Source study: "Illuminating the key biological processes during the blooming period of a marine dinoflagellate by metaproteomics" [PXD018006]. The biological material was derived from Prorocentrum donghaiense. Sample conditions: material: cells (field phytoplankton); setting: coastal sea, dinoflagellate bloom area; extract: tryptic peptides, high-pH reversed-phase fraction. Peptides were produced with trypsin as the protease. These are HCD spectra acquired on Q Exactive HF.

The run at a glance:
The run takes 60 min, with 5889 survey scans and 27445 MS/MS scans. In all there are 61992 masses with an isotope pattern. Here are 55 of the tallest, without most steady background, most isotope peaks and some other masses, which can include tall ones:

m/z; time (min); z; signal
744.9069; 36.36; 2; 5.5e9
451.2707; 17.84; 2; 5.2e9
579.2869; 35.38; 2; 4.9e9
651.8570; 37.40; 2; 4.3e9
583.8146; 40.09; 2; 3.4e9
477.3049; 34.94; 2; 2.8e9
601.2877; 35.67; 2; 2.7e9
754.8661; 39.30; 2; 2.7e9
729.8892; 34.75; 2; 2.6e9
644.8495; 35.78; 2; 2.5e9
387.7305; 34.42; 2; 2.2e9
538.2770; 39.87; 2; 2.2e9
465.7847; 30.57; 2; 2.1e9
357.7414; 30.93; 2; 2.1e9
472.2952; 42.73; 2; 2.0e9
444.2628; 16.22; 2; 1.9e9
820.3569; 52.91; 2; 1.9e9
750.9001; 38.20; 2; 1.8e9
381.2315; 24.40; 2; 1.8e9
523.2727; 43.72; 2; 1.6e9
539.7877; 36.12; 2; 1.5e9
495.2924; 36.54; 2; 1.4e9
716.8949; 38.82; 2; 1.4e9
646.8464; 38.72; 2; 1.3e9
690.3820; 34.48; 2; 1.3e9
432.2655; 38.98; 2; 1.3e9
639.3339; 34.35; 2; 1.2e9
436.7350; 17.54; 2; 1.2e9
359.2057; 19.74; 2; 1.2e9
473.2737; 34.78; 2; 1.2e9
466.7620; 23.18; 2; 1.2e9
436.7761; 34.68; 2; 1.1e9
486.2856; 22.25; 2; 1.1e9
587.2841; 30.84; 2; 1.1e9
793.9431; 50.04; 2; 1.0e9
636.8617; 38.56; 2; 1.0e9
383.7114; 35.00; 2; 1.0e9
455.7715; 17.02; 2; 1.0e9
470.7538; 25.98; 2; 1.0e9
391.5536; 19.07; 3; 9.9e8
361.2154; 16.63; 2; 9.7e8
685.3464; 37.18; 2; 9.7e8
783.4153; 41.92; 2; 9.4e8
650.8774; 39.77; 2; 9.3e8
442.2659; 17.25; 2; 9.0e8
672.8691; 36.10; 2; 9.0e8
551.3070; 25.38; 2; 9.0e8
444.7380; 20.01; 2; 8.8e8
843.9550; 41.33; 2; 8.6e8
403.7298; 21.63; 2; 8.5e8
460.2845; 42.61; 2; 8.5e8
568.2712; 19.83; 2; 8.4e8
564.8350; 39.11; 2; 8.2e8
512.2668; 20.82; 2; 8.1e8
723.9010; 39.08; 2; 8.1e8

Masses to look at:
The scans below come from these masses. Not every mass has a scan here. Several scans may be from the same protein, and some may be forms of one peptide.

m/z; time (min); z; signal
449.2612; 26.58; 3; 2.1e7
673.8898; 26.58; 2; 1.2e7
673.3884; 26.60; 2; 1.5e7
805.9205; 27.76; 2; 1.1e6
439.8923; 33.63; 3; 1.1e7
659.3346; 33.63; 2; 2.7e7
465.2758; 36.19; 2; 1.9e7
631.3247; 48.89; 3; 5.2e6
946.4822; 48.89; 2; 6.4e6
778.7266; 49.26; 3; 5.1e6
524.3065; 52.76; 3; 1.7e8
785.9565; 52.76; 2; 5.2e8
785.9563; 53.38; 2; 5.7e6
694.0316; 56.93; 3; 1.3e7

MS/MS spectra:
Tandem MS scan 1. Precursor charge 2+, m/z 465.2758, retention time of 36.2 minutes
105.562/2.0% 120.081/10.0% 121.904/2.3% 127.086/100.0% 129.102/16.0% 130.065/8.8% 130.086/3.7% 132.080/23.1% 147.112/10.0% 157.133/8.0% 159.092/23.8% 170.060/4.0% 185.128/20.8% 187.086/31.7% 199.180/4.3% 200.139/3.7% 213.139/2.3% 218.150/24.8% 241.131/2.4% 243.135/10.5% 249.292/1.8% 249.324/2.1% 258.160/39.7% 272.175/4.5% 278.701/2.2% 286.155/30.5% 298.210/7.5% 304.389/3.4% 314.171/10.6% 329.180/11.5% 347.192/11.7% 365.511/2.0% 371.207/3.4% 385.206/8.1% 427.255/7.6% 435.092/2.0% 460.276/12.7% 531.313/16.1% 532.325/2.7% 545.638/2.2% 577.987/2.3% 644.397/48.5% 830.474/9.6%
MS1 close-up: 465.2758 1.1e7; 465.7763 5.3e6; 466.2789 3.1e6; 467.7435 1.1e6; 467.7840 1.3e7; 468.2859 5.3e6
Peptide candidates:
- VWLALEAK, probability 99%
Protein: GST C-terminal domain-containing protein (PCOR1329_LOCUS24477, A0ABN9RXN1, Prorocentrum cordatum)
Matched peaks:
147.112  y1
218.150  y2
347.192  y3
460.276  y4
531.313  y5
644.397  y6
830.474  y7
286.155  b2
129.102  y1-H2O
130.086  y1-NH3
200.139  y2-H2O
329.180  y3-H2O
258.160  a2
157.133  int(LA-CO)
185.128  int(LA)
243.135  int(LE)
298.210  int(LAL)
314.171  int(ALE)
371.207  int(WLA)
385.206  int(ALEA)
427.255  int(LALE)
159.092  immonium W

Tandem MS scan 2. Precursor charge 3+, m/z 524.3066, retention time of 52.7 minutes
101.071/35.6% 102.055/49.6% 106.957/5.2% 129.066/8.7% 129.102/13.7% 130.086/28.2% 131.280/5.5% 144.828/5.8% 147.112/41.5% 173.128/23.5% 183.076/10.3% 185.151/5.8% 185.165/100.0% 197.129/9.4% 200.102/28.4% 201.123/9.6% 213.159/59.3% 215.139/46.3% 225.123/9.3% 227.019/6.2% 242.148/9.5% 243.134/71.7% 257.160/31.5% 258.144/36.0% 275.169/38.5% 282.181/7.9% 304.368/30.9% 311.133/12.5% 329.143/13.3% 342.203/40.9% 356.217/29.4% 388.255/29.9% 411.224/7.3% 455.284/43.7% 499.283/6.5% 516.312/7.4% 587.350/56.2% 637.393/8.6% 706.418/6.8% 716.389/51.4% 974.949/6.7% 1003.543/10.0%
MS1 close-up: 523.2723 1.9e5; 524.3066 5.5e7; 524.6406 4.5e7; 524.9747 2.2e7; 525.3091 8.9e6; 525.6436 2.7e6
Peptide candidates:
- VIELLSSLEAQIQK, probability 99%
Protein: a variant or close relative of Uncharacterized protein (PCOR1329_LOCUS67930, A0ABN9WJC7, Prorocentrum cordatum)
Matched peaks:
147.112  y1
275.169  y2
388.255  y3
516.312  y4
587.350  y5
716.389  y6
1003.543  y9
213.159  b2
342.203  b3
455.284  b4
129.102  y1-H2O
130.086  y1-NH3
257.160  y2-H2O
258.144  y2-NH3
499.283  y4-NH3
637.393  b6-H2O
185.165  a2
173.128  int(LS-CO)
200.102  int(AQ)
201.123  int(LS)
215.139  int(IE-CO)
225.123  int(IE-H2O)
242.148  int(QI)
243.134  int(IE)
311.133  int(EAQ-H2O)
329.143  int(EAQ)
356.217  int(IEL)
101.071  immonium Q
102.055  immonium E

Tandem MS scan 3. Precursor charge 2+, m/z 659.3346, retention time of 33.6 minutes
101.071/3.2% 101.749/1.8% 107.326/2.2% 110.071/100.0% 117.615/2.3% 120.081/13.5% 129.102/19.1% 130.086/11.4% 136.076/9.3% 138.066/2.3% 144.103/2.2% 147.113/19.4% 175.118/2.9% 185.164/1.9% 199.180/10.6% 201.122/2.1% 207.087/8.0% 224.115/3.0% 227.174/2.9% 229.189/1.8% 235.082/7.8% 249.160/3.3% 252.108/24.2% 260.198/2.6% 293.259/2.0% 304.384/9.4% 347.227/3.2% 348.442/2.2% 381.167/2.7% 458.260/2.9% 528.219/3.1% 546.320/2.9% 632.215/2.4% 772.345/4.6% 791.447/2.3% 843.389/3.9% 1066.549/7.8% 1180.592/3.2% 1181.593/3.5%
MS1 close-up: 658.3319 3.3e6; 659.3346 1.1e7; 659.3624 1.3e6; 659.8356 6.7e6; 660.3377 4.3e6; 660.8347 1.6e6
Peptide candidates:
- HNFEMLAQSLK, probability 99%
Protein: Uncharacterized protein (PCOR1329_LOCUS67930, A0ABN9WJC7, Prorocentrum cordatum)
Matched peaks:
147.113  y1
260.198  y2
347.227  y3
546.320  y5
1066.549  y9
1180.592  y10
252.108  b2
528.219  b4
772.345  b6
843.389  b7
129.102  y1-H2O
130.086  y1-NH3
458.260  y4-NH3
235.082  b2-NH3
381.167  b3-H2O
224.115  a2
201.122  int(SL)
101.071  immonium Q
110.071  immonium H
120.081  immonium F
1181.593  y10 13C

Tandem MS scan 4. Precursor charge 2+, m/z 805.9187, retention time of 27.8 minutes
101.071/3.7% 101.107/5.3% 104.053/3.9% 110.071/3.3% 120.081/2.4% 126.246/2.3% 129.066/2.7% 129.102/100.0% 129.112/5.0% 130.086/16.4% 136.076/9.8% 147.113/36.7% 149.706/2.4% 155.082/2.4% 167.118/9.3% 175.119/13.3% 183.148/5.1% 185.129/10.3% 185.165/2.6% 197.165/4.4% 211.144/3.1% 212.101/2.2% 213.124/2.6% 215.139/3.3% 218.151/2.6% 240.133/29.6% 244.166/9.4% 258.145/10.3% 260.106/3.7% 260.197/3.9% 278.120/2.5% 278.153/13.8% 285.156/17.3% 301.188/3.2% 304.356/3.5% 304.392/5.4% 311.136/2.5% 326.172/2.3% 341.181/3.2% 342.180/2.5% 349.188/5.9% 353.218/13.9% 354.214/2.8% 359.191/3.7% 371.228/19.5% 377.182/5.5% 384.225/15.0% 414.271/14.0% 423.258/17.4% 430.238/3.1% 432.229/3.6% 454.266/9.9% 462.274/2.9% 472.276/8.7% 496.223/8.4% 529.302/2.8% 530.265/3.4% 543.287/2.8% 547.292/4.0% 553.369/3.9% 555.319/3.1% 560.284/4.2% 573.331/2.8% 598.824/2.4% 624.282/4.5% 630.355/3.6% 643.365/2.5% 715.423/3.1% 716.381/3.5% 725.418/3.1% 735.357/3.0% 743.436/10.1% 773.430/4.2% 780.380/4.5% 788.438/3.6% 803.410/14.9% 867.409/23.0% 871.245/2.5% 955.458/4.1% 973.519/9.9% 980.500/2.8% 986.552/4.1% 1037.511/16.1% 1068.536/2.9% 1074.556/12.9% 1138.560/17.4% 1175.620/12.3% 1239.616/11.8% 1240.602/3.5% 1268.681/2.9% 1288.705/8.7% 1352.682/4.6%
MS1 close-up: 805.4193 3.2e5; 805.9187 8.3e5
Peptide candidates:
- KELTM(+15.99)GISGVQTAMK selected as M+1, probability 80%
Protein: a variant or close relative of Uncharacterized protein (PCOR1329_LOCUS67930, A0ABN9WJC7, Prorocentrum cordatum), if the peptide is right
Matched peaks:
147.113  y1
278.153  y2
349.188  y3
1138.560  y11
1239.616  y12
1352.682  y13
258.145  b2
371.228  b3
472.276  b4
129.102  y1-H2O
130.086  y1-NH3
432.229  y4-H2O
560.284  y5-H2O
716.381  y7-H2O
803.410  y8-H2O
973.519  y10-H2O
1074.556  y11-CH4SO
240.133  b2-H2O
353.218  b3-H2O
454.266  b4-H2O
725.418  b7-CH4SO
1268.681  b13-CH4SO
101.107  a1
285.156  int(GVQ)
101.071  immonium Q
104.053  immonium M

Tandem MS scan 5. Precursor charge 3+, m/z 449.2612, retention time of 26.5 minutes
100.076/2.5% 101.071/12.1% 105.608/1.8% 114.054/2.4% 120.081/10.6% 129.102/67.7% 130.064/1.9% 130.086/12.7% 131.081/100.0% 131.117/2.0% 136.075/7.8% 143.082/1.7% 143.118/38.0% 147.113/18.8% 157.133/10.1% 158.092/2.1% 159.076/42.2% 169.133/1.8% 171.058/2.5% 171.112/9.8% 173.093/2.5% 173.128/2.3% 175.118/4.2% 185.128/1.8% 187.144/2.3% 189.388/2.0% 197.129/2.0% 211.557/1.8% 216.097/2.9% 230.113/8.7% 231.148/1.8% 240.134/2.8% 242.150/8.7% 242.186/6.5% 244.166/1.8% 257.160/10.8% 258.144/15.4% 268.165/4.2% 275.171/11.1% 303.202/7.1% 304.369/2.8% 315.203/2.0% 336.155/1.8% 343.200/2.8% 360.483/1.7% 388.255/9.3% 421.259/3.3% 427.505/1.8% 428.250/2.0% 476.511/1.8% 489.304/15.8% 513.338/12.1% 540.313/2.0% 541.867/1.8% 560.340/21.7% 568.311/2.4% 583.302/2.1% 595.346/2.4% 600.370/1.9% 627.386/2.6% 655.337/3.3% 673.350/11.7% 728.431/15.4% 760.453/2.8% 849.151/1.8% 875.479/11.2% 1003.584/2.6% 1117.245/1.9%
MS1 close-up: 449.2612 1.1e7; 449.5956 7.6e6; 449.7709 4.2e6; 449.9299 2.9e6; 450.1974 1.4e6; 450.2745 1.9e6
Peptide candidates:
- SAALKDSIATLQK, probability 99%
Protein: Uncharacterized protein (PCOR1329_LOCUS67930, A0ABN9WJC7, Prorocentrum cordatum)
Matched peaks:
147.113  y1
275.171  y2
388.255  y3
489.304  y4
560.340  y5
760.453  y7
875.479  y8
1003.584  y9
159.076  b2
230.113  b3
343.200  b4
673.350  b7
129.102  y1-H2O
130.086  y1-NH3
257.160  y2-H2O
258.144  y2-NH3
568.311  b6-H2O
655.337  b7-H2O
131.081  a2
315.203  a4
143.082  int(AA)
157.133  int(AL-CO)
173.093  int(AT)
185.128  int(AL)
242.150  int(LQ)
242.186  int(LK)
428.250  int(ALKD)
101.071  immonium Q

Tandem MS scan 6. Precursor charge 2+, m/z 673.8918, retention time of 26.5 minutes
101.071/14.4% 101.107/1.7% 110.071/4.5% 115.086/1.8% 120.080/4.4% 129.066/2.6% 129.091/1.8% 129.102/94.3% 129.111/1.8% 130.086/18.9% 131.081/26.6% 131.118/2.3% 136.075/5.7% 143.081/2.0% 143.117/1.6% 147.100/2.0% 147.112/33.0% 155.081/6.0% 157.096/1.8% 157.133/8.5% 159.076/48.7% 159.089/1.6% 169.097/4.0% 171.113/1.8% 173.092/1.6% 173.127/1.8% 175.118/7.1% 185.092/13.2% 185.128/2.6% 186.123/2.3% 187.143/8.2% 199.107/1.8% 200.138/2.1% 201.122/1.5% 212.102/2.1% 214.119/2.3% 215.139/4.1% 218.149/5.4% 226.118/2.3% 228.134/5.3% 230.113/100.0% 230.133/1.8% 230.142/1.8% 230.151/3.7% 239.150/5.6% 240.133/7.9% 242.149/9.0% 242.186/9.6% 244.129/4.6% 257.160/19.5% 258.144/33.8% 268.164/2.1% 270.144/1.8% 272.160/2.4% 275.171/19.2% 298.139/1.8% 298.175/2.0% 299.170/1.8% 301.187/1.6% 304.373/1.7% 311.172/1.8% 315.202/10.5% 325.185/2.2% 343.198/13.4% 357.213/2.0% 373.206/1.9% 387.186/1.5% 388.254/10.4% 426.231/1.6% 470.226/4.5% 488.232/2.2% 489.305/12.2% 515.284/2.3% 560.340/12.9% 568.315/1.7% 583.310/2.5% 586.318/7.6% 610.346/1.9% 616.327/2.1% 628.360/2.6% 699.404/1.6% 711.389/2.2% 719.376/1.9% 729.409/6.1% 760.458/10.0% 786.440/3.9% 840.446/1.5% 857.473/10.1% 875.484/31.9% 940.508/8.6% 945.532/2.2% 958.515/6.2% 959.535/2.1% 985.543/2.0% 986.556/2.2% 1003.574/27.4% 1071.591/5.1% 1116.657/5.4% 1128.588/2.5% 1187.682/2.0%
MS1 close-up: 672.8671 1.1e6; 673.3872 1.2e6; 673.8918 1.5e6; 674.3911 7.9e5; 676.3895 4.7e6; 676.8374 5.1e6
Peptide candidates:
- SAALKDSIATLQK selected as M+1, probability 99%
Protein: Uncharacterized protein (PCOR1329_LOCUS67930, A0ABN9WJC7, Prorocentrum cordatum)
Matched peaks:
147.112  y1
275.171  y2
388.254  y3
489.305  y4
560.340  y5
760.458  y7
875.484  y8
1003.574  y9
1116.657  y10
1187.682  y11
159.076  b2
230.113  b3
343.198  b4
586.318  b6
786.440  b8
857.473  b9
958.515  b10
1071.591  b11
129.102  y1-H2O
130.086  y1-NH3
257.160  y2-H2O
258.144  y2-NH3
986.556  y9-NH3
212.102  b3-H2O
325.185  b4-H2O
568.315  b6-H2O
840.446  b9-NH3
940.508  b10-H2O
131.081  a2
315.202  a4
115.086  int(AA-CO)
143.081  int(AA)
155.081  int(AT-H2O)
157.133  int(AL-CO)
173.092  int(AT)
173.127  int(SI-CO)
185.128  int(AL)
187.143  int(TL-CO)
201.122  int(SI)
215.139  int(TL)
242.149  int(LQ)
242.186  int(LK)
244.129  int(KD)
272.160  int(SIA)
357.213  int(LKD)
373.206  int(SIAT)
387.186  int(DSIA)
101.071  immonium Q
101.107  immonium K

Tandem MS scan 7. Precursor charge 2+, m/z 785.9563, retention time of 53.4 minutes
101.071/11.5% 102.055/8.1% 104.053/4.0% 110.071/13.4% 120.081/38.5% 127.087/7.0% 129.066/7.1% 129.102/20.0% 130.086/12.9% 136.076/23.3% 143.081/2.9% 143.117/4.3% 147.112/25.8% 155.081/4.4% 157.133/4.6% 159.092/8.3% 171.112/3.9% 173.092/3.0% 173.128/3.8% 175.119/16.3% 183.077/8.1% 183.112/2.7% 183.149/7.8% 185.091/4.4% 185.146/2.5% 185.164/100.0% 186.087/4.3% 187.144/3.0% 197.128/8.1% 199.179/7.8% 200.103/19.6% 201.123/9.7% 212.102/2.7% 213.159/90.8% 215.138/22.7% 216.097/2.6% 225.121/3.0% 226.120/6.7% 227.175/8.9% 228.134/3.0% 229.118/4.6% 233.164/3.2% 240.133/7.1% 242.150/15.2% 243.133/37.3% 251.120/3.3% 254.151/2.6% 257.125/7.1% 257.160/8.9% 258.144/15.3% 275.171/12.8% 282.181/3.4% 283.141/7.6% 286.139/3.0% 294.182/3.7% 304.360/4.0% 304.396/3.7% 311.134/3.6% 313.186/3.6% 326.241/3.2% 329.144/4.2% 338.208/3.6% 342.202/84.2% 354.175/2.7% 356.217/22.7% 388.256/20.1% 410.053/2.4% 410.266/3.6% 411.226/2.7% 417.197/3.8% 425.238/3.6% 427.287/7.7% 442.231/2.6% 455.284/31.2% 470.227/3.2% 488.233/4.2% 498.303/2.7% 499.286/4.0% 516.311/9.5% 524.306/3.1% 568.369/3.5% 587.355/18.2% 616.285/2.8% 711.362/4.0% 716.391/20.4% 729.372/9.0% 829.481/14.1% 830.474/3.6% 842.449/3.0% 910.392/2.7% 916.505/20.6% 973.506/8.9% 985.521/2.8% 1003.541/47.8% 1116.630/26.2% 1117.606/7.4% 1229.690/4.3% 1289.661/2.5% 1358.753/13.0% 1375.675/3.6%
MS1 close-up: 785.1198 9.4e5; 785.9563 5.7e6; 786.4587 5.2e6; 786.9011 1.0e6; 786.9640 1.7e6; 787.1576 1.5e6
Same neutral mass as scan 2, in a different charge state. The peaks in common include that scan's b4, y1, y2, y3, y4, y5, y6 and y9.
Peptide candidates:
- VIELLSSLEAQIQK, probability 99%
Protein: a variant or close relative of Uncharacterized protein (PCOR1329_LOCUS67930, A0ABN9WJC7, Prorocentrum cordatum)
Matched peaks:
147.112  y1
275.171  y2
388.256  y3
516.311  y4
587.355  y5
716.391  y6
829.481  y7
916.505  y8
1003.541  y9
1116.630  y10
1229.690  y11
1358.753  y12
213.159  b2
342.202  b3
455.284  b4
568.369  b5
129.102  y1-H2O
130.086  y1-NH3
257.160  y2-H2O
258.144  y2-NH3
498.303  y4-H2O
499.286  y4-NH3
985.521  y9-H2O
185.164  a2
427.287  a4
173.128  int(LS-CO)
183.112  int(LS-H2O)
199.179  int(LL-CO)
200.103  int(AQ)
201.123  int(LS)
215.138  int(IE-CO)
225.121  int(IE-H2O)
227.175  int(LL)
242.150  int(QI)
243.133  int(IE)
311.134  int(EAQ-H2O)
313.186  int(AQI)
329.144  int(EAQ)
338.208  int(IEL-H2O)
356.217  int(IEL)
417.197  int(SSLE)
442.231  int(LEAQ)
101.071  immonium Q
102.055  immonium E

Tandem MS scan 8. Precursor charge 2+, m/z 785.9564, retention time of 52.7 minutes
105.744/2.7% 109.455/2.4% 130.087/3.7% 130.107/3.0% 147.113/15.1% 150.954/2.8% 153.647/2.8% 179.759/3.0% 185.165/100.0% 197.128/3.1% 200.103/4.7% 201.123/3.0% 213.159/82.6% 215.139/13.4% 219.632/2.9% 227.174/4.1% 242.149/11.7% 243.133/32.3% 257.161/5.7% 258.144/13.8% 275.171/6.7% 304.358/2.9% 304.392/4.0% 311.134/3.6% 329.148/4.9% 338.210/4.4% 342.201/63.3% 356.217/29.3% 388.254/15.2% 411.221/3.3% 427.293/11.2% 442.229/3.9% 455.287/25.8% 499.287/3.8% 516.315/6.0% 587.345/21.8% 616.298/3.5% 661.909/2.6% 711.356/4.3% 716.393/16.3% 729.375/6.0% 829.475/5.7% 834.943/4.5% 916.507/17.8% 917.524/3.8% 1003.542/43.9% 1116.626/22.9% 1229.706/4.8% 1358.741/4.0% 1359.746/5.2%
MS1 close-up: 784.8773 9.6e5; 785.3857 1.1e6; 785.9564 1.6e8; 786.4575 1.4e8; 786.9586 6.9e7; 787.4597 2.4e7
The same precursor as scan 7. Shared peaks include that scan's y5, y6, y7, y8, y9, y10, y11 and y12.
Peptide candidates:
- VIELLSSLEAQIQK, probability 99%
Protein: a variant or close relative of Uncharacterized protein (PCOR1329_LOCUS67930, A0ABN9WJC7, Prorocentrum cordatum)
Matched peaks:
147.113  y1
275.171  y2
388.254  y3
516.315  y4
587.345  y5
716.393  y6
829.475  y7
916.507  y8
1003.542  y9
1116.626  y10
1229.706  y11
1358.741  y12
213.159  b2
342.201  b3
455.287  b4
130.087  y1-NH3
257.161  y2-H2O
258.144  y2-NH3
499.287  y4-NH3
185.165  a2
427.293  a4
200.103  int(AQ)
201.123  int(LS)
215.139  int(IE-CO)
227.174  int(LL)
242.149  int(QI)
243.133  int(IE)
311.134  int(EAQ-H2O)
329.148  int(EAQ)
356.217  int(IEL)
442.229  int(LEAQ)
1359.746  y12 13C

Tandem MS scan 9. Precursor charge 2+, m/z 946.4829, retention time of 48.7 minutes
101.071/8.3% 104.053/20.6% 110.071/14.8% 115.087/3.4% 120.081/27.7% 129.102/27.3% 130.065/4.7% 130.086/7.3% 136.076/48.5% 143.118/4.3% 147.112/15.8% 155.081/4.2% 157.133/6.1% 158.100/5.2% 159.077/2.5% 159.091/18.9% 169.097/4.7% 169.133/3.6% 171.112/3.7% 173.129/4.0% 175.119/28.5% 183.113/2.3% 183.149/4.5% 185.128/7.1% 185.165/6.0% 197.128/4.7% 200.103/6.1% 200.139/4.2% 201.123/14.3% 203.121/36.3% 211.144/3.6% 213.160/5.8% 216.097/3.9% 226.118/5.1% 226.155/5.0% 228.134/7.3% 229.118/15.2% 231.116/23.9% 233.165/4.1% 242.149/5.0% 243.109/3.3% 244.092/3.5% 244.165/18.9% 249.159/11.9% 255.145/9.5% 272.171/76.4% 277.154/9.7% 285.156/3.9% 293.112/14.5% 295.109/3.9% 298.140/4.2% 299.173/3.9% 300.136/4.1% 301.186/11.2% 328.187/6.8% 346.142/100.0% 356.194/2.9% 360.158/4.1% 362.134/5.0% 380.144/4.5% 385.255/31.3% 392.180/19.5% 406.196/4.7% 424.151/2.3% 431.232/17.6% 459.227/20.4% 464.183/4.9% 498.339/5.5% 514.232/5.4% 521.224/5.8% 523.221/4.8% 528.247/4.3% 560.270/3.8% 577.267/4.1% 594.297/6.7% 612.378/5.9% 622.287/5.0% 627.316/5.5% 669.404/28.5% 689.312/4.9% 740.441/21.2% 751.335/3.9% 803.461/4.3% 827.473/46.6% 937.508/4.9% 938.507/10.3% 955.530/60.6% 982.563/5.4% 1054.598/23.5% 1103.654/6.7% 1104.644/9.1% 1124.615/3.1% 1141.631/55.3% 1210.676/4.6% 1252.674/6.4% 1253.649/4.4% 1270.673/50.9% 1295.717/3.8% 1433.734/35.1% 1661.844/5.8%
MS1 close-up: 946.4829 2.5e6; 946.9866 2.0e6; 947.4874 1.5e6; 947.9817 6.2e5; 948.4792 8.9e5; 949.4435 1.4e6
Peptide candidates:
- MVDLYESVQSAGNILPR, probability 99%
Protein: Uncharacterized protein (PCOR1329_LOCUS442, A0ABN9P9J2, Prorocentrum cordatum)
Matched peaks:
175.119  y1
272.171  y2
385.255  y3
498.339  y4
612.378  y5
669.404  y6
740.441  y7
827.473  y8
955.530  y9
1054.598  y10
1141.631  y11
1270.673  y12
1433.734  y13
1661.844  y15
231.116  b2
346.142  b3
459.227  b4
622.287  b5
751.335  b6
255.145  y2-NH3
938.507  y9-NH3
1253.649  y12-NH3
203.121  a2
431.232  a4
594.297  a5
159.077  int(SA)
183.149  int(LP-CO)
200.139  int(VQ-CO)
201.123  int(DL-CO)
211.144  int(LP)
216.097  int(QS)
228.134  int(VQ)
229.118  int(DL)
243.109  int(AGN)
249.159  int(LY-CO)
277.154  int(LY)
285.156  int(GNI)
293.112  int(YE)
328.187  int(VDL)
356.194  int(AGNI)
362.134  int(YES-H2O)
380.144  int(YES)
392.180  int(DLY)
406.196  int(LYE)
521.224  int(DLYE)
101.071  immonium Q
104.053  immonium M
136.076  immonium Y

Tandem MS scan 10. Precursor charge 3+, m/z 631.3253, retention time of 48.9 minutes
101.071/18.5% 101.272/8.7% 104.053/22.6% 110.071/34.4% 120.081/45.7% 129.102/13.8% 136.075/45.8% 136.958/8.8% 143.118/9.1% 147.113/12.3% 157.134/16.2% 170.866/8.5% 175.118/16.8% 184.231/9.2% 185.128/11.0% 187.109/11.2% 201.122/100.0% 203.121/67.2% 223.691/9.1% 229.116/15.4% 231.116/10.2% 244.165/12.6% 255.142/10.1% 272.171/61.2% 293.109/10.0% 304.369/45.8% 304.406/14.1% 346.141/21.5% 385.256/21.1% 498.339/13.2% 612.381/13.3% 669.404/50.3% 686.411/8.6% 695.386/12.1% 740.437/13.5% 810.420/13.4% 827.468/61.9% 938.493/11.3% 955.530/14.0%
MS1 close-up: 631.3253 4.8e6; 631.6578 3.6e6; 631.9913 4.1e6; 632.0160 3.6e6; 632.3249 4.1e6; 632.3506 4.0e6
The same neutral mass as scan 9, at another charge and at about the same time. Shared peaks include that scan's y2, y3, y4, y5, y6, y7, y8 and y9.
Peptide candidates:
- MVDLYESVQSAGNILPR, probability 99%
Protein: Uncharacterized protein (PCOR1329_LOCUS442, A0ABN9P9J2, Prorocentrum cordatum)
Matched peaks:
175.118  y1
272.171  y2
385.256  y3
498.339  y4
612.381  y5
669.404  y6
740.437  y7
827.468  y8
955.530  y9
231.116  b2
346.141  b3
255.142  y2-NH3
938.493  y9-NH3
203.121  a2
187.109  int(SV)
201.122  int(DL-CO)
229.116  int(DL)
101.071  immonium Q
104.053  immonium M
136.075  immonium Y

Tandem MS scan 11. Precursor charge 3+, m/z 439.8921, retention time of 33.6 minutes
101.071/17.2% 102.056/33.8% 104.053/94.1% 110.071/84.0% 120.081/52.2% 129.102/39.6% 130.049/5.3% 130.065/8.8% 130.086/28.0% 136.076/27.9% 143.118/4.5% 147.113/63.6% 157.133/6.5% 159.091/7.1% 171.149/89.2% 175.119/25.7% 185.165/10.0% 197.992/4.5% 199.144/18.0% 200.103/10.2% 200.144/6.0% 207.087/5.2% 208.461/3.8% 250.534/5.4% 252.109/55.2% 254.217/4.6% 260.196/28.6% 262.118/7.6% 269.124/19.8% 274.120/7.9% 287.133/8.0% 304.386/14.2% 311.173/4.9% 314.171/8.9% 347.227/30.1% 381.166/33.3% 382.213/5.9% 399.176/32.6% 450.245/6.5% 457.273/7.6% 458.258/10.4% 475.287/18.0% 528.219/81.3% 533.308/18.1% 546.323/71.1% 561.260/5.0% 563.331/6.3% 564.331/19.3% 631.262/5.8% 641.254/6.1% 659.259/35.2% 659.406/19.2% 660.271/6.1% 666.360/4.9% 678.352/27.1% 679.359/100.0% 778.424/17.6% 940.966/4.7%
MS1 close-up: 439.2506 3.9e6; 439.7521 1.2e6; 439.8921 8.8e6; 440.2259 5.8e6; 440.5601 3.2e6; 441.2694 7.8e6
The same neutral mass as scan 3, at another charge and at about the same time. The peaks in common include scan 3's b2, b4, y1, y2, y3 and y5.
Peptide candidates:
- HNFEMLAQSLK, probability 99%
Protein: Uncharacterized protein (PCOR1329_LOCUS67930, A0ABN9WJC7, Prorocentrum cordatum)
Matched peaks:
147.113  y1
260.196  y2
347.227  y3
475.287  y4
546.323  y5
659.406  y6
252.109  b2
399.176  b3
528.219  b4
659.259  b5
129.102  y1-H2O
130.086  y1-NH3
457.273  y4-H2O
458.258  y4-NH3
381.166  b3-H2O
641.254  b5-H2O
631.262  a5
200.103  int(AQ)
262.118  int(NF)
269.124  int(AQS-H2O)
287.133  int(AQS)
101.071  immonium Q
102.056  immonium E
104.053  immonium M
110.071  immonium H
120.081  immonium F

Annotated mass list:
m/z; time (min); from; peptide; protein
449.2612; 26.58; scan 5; SAALKDSIATLQK; Uncharacterized protein (A0ABN9WJC7)
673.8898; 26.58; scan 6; SAALKDSIATLQK selected as M+1; Uncharacterized protein (A0ABN9WJC7)
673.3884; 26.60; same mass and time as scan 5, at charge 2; SAALKDSIATLQK; Uncharacterized protein (A0ABN9WJC7)
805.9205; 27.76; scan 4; KELTM(+15.99)GISGVQTAMK selected as M+1 (uncertain); a variant or close relative of Uncharacterized protein (A0ABN9WJC7), if the peptide is right
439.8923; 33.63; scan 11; HNFEMLAQSLK; Uncharacterized protein (A0ABN9WJC7)
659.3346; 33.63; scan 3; HNFEMLAQSLK; Uncharacterized protein (A0ABN9WJC7)
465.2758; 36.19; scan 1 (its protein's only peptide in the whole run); VWLALEAK; GST C-terminal domain-containing protein (A0ABN9RXN1) (rests on one peptide)
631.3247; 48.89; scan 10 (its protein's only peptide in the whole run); MVDLYESVQSAGNILPR; Uncharacterized protein (A0ABN9P9J2) (rests on one peptide)
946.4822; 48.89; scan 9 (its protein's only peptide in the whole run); MVDLYESVQSAGNILPR; Uncharacterized protein (A0ABN9P9J2) (rests on one peptide)
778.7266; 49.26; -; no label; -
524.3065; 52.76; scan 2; VIELLSSLEAQIQK; a variant or close relative of Uncharacterized protein (A0ABN9WJC7)
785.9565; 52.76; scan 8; VIELLSSLEAQIQK; a variant or close relative of Uncharacterized protein (A0ABN9WJC7)
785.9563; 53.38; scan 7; VIELLSSLEAQIQK; a variant or close relative of Uncharacterized protein (A0ABN9WJC7)
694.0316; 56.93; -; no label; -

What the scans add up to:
- Scans 2, 3, 5, 6, 7, 8 and 11: 3 peptides of Uncharacterized protein (PCOR1329_LOCUS67930, A0ABN9WJC7, Prorocentrum cordatum) or of its close relatives. Scan 4 may belong here too.